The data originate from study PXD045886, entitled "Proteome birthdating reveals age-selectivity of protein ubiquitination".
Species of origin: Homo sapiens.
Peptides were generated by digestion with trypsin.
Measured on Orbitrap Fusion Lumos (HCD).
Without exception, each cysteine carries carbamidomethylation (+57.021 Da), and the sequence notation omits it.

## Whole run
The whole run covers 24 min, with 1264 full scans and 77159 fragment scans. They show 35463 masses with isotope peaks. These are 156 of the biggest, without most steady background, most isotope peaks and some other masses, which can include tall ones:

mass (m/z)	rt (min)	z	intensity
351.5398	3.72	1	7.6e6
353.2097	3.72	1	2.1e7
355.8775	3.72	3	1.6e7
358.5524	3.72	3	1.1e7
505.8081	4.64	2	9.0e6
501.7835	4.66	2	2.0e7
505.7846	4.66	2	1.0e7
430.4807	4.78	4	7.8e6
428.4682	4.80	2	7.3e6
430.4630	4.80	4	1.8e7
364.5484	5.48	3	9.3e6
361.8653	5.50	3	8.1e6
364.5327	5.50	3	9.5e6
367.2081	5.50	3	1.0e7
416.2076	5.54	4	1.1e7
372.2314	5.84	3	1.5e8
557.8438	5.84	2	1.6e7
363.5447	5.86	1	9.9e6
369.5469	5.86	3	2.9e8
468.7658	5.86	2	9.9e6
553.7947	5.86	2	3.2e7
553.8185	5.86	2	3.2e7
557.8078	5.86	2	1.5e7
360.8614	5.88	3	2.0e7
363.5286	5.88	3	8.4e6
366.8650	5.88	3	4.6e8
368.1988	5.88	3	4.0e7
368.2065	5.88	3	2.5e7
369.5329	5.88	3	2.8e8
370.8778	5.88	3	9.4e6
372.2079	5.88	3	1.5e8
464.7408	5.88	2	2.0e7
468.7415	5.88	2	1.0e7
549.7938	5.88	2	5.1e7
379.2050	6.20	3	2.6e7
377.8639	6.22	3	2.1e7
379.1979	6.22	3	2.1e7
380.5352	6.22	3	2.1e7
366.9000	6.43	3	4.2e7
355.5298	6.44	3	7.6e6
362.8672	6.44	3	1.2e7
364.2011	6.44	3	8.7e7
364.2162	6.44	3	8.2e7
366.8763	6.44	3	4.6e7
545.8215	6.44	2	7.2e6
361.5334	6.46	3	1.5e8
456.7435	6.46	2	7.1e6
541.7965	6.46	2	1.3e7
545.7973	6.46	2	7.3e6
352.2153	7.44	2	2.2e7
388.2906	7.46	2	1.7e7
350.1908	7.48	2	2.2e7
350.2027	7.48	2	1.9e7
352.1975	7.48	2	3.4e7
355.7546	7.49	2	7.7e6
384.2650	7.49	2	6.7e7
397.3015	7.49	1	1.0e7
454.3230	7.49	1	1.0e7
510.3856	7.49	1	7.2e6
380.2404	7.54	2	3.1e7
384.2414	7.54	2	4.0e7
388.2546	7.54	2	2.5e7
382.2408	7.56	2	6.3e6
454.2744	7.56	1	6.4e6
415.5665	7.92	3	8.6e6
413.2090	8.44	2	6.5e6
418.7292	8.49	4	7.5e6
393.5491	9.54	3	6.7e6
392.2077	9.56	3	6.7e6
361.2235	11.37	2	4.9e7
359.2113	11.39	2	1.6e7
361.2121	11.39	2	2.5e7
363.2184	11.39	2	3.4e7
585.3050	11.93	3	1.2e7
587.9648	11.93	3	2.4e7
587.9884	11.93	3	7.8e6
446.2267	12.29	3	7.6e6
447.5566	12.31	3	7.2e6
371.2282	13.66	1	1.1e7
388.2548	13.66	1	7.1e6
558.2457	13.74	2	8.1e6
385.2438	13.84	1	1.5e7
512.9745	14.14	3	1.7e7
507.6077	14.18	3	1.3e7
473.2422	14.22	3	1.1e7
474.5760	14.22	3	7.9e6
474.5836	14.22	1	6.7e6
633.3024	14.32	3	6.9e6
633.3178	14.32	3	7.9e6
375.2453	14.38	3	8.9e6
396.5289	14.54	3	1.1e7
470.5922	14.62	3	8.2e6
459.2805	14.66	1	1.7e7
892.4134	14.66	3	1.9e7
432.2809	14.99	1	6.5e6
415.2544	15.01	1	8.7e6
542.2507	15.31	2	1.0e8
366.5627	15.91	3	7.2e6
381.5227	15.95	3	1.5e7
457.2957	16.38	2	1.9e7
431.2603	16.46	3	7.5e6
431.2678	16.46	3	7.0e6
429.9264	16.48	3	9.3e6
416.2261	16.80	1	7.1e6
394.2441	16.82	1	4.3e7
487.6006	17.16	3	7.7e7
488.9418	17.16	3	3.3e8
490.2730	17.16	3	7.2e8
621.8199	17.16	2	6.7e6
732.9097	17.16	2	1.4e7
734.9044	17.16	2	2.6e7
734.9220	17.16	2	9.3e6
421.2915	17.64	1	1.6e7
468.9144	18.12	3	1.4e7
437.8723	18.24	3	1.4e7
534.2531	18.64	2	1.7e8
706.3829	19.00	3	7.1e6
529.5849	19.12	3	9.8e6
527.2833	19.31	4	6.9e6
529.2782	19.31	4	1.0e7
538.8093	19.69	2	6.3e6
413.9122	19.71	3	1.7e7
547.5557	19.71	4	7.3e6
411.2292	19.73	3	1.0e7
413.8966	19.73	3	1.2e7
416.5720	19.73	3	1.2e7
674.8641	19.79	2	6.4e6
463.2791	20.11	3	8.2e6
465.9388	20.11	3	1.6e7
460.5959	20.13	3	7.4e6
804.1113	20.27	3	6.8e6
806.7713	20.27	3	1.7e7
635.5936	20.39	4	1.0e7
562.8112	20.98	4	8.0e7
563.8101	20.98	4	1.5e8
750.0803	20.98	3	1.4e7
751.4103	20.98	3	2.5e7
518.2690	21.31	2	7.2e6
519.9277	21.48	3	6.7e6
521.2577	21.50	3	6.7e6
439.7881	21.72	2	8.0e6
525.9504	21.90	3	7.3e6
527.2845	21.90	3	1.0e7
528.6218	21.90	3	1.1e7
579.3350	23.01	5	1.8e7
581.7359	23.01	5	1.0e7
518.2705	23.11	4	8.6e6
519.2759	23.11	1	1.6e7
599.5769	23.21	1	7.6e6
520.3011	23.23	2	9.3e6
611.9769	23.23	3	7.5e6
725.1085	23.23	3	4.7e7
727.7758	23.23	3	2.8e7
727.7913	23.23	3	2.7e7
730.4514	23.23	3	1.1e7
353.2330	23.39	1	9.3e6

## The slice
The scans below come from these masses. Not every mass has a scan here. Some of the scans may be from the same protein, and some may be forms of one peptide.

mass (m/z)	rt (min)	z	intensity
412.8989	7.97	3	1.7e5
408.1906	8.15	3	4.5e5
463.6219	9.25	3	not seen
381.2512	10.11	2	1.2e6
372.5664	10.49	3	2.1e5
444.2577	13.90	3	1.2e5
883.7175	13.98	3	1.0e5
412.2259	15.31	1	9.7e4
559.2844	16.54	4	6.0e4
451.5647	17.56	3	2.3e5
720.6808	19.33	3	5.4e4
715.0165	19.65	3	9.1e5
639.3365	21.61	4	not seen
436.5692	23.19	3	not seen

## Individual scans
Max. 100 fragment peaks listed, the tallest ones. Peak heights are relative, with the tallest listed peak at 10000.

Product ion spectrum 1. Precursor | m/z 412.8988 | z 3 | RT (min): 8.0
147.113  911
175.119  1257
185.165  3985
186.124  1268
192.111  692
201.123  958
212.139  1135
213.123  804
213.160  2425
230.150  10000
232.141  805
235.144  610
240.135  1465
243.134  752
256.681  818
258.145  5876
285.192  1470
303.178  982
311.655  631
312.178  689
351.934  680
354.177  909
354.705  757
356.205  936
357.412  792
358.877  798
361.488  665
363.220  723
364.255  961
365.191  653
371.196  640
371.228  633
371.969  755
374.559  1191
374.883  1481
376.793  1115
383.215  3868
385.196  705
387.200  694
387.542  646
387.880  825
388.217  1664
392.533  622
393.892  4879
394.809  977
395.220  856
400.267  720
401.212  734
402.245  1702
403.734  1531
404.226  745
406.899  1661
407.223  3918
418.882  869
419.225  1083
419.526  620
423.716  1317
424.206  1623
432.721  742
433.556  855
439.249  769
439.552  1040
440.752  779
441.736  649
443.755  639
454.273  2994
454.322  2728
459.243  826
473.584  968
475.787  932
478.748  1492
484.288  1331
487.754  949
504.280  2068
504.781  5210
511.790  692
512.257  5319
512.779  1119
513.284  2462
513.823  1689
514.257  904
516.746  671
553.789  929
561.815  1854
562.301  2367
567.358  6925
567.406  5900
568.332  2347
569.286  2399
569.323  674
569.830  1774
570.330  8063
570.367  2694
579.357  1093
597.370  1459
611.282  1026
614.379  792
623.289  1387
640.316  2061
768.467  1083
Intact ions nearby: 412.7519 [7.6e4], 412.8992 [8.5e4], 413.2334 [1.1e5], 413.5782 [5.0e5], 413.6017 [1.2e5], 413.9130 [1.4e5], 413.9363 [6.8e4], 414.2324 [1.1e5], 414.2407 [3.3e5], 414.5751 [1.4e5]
Suggested sequence: LK[GG]QLQEAHR
Chance of being right: 99%
Source protein: Utrophin (UTRN, P46939)
Interpreted peaks: 175.119 is y1, 192.111 is y3^2, 311.655 is y5-18^2, 312.178 is y2, 354.705 is b5-17^2, 363.220 is b5^2, 383.215 is y3, 406.899 is precursor-18^3, 407.223 is precursor-17^3, 419.225 is b6-17^2, 432.721 is y7-17^2, 484.288 is b3, 512.257 is y4, 553.789 is y8-17^2, 562.301 is y8^2, 579.357 is b4-18, 597.370 is b4, 623.289 is y5-17, 640.316 is y5

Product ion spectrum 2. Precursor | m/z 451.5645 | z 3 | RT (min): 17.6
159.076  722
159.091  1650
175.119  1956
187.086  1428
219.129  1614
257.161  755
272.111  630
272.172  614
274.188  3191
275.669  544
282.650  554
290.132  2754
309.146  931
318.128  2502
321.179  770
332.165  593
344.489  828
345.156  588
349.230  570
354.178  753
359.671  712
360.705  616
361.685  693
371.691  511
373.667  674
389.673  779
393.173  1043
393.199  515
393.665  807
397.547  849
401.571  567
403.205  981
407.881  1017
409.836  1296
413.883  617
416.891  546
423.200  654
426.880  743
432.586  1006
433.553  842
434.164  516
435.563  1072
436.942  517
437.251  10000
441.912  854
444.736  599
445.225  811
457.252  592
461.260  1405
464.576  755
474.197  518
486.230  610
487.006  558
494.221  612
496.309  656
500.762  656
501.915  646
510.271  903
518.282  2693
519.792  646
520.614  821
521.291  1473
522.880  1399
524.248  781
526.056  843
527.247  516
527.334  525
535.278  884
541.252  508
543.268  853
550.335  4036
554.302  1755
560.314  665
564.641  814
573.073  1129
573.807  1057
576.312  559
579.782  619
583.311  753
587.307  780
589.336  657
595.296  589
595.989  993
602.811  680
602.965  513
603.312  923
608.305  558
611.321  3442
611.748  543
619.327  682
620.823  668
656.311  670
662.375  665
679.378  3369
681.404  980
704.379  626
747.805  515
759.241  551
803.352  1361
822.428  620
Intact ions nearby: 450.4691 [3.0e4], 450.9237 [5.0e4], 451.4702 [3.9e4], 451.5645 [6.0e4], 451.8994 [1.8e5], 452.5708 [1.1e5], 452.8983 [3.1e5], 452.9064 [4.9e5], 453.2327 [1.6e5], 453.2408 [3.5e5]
Suggested sequence: MWNK[GG]ELYVR
Chance of being right: 99%
Source protein: Ubiquitin carboxyl-terminal hydrolase 24 (USP24, Q9UPU5)
Interpreted peaks: 159.091 is imm W, 175.119 is y1, 219.129 is y3^2, 257.161 is y2-17, 274.188 is y2, 275.669 is y4^2, 290.132 is a2, 318.128 is b2, 393.173 is b5-18^2, 393.665 is b5-17^2, 407.881 is y8^3, 437.251 is y3, 461.260 is y6^2, 486.230 is internal NK[GG]E, 518.282 is y7^2, 543.268 is internal WNK[GG], 550.335 is y4, 602.811 is y8-17^2, 603.312 is y8-17^2+i, 611.321 is y8^2, 679.378 is y5, 803.352 is b5

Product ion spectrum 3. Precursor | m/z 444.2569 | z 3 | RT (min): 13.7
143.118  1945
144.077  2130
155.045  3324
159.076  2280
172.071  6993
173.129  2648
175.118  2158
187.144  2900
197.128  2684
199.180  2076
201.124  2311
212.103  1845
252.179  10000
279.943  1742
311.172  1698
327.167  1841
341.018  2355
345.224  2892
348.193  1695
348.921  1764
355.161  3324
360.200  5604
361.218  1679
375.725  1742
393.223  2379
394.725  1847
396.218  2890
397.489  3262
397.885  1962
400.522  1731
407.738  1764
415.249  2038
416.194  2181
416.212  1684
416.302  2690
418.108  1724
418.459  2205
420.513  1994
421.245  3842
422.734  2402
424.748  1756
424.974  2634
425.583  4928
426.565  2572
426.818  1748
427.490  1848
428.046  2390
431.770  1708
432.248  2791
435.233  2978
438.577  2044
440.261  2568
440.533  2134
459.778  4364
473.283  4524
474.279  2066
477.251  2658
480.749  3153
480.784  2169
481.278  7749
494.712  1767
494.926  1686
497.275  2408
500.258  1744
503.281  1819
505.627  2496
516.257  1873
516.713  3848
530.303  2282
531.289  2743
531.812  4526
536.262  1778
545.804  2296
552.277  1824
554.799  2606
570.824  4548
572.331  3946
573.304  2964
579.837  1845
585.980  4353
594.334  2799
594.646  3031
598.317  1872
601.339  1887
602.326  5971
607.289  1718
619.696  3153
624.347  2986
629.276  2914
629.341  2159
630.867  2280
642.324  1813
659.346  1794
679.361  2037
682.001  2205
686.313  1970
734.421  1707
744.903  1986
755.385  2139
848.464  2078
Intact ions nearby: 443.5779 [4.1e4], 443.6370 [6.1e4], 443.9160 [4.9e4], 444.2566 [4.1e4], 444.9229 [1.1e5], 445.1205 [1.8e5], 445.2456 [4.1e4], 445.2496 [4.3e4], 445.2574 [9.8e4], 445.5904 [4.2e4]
Suggested sequence: unassigned

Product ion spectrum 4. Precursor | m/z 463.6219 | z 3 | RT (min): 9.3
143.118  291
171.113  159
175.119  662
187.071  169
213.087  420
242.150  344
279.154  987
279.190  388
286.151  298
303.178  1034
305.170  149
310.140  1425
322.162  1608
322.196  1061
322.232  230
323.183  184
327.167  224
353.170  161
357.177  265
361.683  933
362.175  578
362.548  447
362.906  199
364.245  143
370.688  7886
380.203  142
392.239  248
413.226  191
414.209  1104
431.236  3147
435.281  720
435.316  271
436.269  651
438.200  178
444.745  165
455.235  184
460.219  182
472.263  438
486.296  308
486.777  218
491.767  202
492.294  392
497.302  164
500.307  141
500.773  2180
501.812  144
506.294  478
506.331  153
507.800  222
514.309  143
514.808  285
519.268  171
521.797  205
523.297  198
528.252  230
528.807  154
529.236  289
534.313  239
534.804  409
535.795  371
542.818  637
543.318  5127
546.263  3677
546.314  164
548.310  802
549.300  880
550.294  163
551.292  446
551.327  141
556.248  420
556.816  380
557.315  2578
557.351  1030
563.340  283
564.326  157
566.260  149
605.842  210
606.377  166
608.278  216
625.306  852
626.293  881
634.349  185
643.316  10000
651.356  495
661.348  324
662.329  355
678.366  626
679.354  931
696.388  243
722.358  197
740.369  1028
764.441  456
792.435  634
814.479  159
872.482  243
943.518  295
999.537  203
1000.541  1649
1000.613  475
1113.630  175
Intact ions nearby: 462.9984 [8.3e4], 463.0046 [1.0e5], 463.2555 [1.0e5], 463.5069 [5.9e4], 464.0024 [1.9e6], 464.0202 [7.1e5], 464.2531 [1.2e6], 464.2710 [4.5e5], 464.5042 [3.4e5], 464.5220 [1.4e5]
Suggested sequence: none found

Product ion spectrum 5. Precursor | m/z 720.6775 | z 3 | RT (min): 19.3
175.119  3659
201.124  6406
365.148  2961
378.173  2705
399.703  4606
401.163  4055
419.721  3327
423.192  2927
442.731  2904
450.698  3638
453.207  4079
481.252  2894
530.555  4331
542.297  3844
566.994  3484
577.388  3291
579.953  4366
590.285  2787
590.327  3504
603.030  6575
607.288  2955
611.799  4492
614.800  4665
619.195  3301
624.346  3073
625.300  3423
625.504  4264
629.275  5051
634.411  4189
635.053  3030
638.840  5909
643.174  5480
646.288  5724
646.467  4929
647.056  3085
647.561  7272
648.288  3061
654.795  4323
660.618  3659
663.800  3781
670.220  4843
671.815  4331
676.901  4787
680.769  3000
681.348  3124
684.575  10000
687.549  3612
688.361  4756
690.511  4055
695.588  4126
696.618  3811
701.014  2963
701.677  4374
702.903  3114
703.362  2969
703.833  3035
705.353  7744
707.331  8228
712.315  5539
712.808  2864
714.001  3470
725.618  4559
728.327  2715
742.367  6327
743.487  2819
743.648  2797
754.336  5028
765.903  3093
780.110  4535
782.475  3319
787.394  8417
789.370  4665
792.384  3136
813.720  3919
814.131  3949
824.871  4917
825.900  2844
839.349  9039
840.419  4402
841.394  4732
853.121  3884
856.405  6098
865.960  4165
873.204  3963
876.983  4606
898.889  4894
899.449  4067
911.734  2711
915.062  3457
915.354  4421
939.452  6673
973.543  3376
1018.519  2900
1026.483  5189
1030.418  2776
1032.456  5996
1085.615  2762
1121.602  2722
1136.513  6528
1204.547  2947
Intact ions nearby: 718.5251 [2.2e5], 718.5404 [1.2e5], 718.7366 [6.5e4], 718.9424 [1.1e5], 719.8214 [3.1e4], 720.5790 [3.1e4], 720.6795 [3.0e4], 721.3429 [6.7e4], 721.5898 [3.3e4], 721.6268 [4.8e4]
Suggested sequence: QTSR[Label:13C(6)15N(4)]QM[Oxidation]SLCGTPEK[Label:13C(6)15N(2)]SSYR[Label:13C(6)15N(4)]
Chance of being right: 30%
Source protein: Ubiquitin carboxyl-terminal hydrolase 24 (USP24, Q9UPU5), if the peptide is right
Interpreted peaks: 423.192 is b7^2, 442.731 is y7^2, 787.394 is y6

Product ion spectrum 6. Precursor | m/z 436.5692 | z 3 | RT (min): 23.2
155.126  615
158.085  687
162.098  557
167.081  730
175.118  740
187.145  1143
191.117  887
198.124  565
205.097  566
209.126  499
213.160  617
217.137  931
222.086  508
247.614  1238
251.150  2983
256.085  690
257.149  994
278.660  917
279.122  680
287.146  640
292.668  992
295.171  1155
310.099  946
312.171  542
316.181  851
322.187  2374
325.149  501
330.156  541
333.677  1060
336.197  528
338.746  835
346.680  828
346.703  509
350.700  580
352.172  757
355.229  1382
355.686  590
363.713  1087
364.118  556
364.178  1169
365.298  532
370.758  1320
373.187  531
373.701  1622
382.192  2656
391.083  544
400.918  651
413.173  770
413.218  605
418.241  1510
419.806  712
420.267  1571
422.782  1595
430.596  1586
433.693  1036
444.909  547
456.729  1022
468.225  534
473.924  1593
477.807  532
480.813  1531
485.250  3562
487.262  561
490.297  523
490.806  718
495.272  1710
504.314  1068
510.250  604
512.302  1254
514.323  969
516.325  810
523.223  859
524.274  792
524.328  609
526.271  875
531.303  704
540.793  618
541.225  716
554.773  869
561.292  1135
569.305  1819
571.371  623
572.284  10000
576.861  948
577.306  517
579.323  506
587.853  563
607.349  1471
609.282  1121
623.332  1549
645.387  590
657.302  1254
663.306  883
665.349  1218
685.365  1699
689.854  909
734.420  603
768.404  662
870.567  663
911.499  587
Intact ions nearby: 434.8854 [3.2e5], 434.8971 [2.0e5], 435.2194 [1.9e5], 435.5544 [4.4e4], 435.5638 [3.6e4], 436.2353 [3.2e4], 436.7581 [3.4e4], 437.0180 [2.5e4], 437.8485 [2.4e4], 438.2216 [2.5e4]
Suggested sequence: LHMLQISYFR
Chance of being right: 99%
Source protein: Endothelial protein C receptor (PROCR, Q9UNN8)
Interpreted peaks: 175.118 is y1, 251.150 is b2, 312.171 is b5^2, 322.187 is y2, 364.178 is b3-18, 382.192 is b3, 468.225 is y3-17, 485.250 is y3, 495.272 is b4, 510.250 is internal HMLQ, 572.284 is y4, 623.332 is b5, 685.365 is y5

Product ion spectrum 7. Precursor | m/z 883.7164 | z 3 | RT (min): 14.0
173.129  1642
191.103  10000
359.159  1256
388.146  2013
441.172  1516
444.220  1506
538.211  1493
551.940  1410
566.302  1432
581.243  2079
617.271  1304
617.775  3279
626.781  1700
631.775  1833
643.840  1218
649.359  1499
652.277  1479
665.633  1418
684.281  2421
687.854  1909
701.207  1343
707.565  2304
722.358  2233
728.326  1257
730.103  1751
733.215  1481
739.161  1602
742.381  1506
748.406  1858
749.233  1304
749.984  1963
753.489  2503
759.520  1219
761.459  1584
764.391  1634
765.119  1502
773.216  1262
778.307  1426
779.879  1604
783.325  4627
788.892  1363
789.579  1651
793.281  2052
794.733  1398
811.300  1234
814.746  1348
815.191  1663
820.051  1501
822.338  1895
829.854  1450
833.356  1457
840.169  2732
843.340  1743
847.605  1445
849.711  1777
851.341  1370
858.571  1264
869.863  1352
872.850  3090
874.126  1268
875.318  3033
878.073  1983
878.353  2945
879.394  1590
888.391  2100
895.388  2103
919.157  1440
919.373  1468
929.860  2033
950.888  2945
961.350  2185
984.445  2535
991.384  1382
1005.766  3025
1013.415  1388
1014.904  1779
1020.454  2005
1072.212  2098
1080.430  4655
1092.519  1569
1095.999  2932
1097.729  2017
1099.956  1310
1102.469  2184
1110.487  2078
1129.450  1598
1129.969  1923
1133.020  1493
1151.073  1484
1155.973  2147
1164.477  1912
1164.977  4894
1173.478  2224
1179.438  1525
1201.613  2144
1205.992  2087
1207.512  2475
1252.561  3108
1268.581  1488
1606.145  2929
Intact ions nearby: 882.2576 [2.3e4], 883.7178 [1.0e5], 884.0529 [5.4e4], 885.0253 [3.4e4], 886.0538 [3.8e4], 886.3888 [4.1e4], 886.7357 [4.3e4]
Suggested sequence: SSGGK[GG]GGSYSQAACSDSAQGSDVSLTA
Chance of being right: 90%
Source protein: HLA class I histocompatibility antigen, B alpha chain (HLA-B, P01889)
Interpreted peaks: 191.103 is y2, 359.159 is internal GSDV, 388.146 is internal QGSD, 444.220 is internal SGGK[GG], 617.775 is b13-18^2, 626.781 is b13^2, 851.341 is b17^2, 878.353 is b9-17, 895.388 is b9, 950.888 is b19^2, 1080.430 is b22^2, 1110.487 is b11, 1129.969 is b23^2, 1164.977 is b24-17^2, 1173.478 is b24^2, 1252.561 is b13

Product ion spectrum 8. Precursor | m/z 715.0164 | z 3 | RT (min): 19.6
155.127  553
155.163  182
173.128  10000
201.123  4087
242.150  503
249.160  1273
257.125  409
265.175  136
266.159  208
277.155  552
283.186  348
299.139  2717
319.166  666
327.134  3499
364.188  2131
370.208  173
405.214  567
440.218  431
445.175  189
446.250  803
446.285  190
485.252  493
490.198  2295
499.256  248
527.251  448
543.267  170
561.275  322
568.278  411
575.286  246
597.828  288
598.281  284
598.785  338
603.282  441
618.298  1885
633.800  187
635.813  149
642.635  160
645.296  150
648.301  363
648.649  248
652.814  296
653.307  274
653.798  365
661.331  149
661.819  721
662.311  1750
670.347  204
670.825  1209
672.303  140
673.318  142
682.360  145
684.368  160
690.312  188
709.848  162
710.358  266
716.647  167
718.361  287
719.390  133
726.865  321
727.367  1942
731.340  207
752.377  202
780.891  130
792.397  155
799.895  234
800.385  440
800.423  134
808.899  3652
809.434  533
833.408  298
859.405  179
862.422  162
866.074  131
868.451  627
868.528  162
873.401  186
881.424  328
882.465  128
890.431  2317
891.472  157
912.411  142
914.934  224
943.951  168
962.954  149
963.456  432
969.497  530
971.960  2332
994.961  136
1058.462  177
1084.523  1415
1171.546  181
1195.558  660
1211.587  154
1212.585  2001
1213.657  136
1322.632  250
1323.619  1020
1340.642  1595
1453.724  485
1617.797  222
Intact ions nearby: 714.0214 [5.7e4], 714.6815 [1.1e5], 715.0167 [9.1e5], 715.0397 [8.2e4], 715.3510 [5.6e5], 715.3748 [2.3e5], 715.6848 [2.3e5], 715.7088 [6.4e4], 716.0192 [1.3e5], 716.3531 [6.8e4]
Suggested sequence: no reliable match

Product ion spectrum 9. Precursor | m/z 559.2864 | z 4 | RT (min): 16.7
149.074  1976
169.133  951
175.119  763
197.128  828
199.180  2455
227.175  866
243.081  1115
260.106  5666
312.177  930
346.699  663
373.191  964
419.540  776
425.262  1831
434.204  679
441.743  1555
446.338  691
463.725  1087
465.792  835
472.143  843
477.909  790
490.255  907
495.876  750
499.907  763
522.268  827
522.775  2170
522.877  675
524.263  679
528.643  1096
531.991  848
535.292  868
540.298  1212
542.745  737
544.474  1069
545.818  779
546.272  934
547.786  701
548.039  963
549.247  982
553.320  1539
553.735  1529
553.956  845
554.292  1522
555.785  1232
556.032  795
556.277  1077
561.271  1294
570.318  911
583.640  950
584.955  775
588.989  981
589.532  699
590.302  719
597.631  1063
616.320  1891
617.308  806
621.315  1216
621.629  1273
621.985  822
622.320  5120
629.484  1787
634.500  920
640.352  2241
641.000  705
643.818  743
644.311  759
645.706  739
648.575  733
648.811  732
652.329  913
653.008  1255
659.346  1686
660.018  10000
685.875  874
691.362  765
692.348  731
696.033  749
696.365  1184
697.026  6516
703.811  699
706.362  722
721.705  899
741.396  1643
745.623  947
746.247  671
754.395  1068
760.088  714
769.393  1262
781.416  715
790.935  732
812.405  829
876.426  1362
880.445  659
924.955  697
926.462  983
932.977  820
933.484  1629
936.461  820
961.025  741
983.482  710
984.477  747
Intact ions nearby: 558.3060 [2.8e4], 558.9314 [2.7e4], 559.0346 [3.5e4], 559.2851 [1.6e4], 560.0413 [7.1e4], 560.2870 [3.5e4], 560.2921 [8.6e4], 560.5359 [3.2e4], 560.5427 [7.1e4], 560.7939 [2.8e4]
Suggested sequence: MQILEDHNK[GG]QLESQLHR picked at isotope +1
Chance of being right: 90%
Source protein: Utrophin (UTRN, P46939) (or a close relative)
Interpreted peaks: 175.119 is y1, 243.081 is b2-17, 260.106 is b2, 312.177 is y2, 373.191 is b3, 425.262 is y3, 434.204 is b7^2, 441.743 is y7^2, 553.320 is y4, 640.352 is y5, 769.393 is y6

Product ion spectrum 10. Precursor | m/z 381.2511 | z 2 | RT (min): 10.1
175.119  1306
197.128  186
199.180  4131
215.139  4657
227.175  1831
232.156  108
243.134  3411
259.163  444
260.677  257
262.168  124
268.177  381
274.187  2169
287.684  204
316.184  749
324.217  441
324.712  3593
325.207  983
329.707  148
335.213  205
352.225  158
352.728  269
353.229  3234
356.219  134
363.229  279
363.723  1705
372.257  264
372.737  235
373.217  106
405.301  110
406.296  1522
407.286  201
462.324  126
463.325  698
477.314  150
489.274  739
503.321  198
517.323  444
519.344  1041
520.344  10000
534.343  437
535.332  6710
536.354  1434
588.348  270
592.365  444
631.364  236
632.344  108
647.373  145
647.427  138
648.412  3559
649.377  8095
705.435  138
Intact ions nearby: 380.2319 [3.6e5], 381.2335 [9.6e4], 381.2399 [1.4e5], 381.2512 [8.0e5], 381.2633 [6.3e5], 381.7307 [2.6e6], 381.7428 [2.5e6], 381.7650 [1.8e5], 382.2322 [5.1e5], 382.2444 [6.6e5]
Suggested sequence: unassigned

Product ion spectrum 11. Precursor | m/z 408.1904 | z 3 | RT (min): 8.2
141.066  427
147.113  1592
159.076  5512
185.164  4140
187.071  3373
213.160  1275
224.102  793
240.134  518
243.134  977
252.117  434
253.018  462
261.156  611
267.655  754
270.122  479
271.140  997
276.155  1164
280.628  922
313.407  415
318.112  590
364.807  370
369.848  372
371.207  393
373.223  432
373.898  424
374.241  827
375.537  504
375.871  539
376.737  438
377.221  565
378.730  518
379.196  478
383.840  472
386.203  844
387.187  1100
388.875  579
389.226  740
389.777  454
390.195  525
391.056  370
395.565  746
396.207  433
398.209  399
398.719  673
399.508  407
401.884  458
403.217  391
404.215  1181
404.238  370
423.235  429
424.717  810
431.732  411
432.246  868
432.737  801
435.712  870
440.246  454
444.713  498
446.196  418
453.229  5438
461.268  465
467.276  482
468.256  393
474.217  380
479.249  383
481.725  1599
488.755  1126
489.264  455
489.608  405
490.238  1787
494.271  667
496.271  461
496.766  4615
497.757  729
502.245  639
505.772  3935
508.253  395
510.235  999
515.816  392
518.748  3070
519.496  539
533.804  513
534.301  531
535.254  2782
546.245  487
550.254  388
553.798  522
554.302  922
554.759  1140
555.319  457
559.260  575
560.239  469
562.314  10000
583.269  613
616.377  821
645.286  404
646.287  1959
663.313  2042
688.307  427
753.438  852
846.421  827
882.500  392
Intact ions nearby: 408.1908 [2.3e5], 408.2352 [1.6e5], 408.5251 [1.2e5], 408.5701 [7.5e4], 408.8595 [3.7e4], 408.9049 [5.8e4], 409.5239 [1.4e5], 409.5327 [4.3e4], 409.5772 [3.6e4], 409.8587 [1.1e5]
Suggested sequence: DAMK[GG]QMQEK
Chance of being right: 99%
Source protein: Synaptic vesicle membrane protein VAT-1 homolog (VAT1, Q99536)
Interpreted peaks: 147.113 is y1, 159.076 is a2, 187.071 is b2, 276.155 is y2, 280.628 is b4^2, 318.112 is b3, 369.848 is y8^3, 386.203 is y3-18, 387.187 is y3-17, 404.215 is y3, 444.713 is y6-17^2, 453.229 is y6^2, 502.245 is internal MK[GG]Q, 510.235 is y7-17^2, 518.748 is y7^2, 535.254 is y4, 646.287 is y5-17, 663.313 is y5, 688.307 is b5

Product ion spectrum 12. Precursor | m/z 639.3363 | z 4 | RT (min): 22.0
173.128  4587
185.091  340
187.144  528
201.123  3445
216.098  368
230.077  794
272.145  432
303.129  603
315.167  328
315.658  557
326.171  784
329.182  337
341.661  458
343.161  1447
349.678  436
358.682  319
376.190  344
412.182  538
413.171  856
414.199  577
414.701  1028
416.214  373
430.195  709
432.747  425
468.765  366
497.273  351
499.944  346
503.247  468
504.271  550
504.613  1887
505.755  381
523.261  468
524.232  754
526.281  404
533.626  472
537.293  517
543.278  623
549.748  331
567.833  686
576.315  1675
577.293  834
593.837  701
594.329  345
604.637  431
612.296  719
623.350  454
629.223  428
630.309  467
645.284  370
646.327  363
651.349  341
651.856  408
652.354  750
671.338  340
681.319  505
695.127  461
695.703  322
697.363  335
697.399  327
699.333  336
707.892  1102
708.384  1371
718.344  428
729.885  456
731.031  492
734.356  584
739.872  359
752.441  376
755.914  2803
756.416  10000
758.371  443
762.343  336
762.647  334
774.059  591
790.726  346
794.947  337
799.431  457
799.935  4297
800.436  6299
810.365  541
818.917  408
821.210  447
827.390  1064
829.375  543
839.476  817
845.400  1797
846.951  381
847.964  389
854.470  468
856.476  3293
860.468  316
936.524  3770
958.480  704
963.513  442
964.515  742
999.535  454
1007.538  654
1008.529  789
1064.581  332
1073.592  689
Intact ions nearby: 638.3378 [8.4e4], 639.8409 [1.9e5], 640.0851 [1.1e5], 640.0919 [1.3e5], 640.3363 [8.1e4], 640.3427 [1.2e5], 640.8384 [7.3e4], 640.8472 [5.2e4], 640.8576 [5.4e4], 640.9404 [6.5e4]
Suggested sequence: TVNDLSSQLSPLDLHPSLK[GG]MSR picked at isotope +2
Chance of being right: 55%
Source protein: Utrophin (UTRN, P46939), if the peptide is right
Interpreted peaks: 173.128 is a2, 201.123 is b2, 303.129 is internal SSQ, 315.167 is b3, 326.171 is internal PLD, 329.182 is internal SQL, 343.161 is internal NDL, 412.182 is b4-18, 413.171 is b4-17, 416.214 is internal LSSQ, 430.195 is b4, 526.281 is y8-18^2, 543.278 is b5, 576.315 is internal PLDLH, 612.296 is b6-18, 630.309 is b6, 697.363 is y11-17^2, 699.333 is b7-18, 708.384 is y18^3, 827.390 is b8-18, 845.400 is b8, 854.470 is y14^2, 958.480 is b9

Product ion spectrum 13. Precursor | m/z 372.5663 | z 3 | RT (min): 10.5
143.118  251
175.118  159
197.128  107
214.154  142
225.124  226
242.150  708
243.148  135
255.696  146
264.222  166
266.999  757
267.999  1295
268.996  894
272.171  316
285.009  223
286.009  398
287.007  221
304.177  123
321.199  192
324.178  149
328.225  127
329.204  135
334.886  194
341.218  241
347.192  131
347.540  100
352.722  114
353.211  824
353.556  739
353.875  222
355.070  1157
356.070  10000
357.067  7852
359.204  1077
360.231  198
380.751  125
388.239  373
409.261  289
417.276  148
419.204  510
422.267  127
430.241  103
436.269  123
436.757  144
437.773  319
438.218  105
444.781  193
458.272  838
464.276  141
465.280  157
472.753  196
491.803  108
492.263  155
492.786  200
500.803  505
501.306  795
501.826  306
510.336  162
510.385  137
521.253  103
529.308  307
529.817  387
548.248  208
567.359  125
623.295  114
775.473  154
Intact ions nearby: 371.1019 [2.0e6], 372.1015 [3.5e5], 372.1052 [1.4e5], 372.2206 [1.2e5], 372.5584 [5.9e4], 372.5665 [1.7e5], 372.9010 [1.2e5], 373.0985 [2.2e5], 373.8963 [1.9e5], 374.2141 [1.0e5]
Suggested sequence: no confident match

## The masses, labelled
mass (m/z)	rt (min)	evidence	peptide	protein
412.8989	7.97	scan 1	LK[GG]QLQEAHR	UTRN
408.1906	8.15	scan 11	DAMK[GG]QMQEK	VAT1
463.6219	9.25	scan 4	unlabelled	-
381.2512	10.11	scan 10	unlabelled	-
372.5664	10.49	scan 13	unlabelled	-
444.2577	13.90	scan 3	unlabelled	-
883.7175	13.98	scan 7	SSGGK[GG]GGSYSQAACSDSAQGSDVSLTA	HLA-B
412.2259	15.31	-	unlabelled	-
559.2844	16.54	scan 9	MQILEDHNK[GG]QLESQLHR picked at isotope +1	UTRN (or a close relative)
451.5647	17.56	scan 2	MWNK[GG]ELYVR	USP24
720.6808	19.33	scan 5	QTSR[Label:13C(6)15N(4)]QM[Oxidation]SLCGTPEK[Label:13C(6)15N(2)]SSYR[Label:13C(6)15N(4)] (only a guess)	USP24, if the peptide is right
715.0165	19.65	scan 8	unlabelled	-
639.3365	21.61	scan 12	TVNDLSSQLSPLDLHPSLK[GG]MSR picked at isotope +2 (uncertain)	UTRN, if the peptide is right
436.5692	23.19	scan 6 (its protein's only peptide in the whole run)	LHMLQISYFR	PROCR (rests on one peptide)

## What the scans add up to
- Scans 1 and 9: 2 peptides of Utrophin (UTRN, P46939). These scans cover residues 2792-2800 and 3332-3348 of its 3433 residues. 1 of the peptides could also come from a close relative. Scan 12 may belong here too.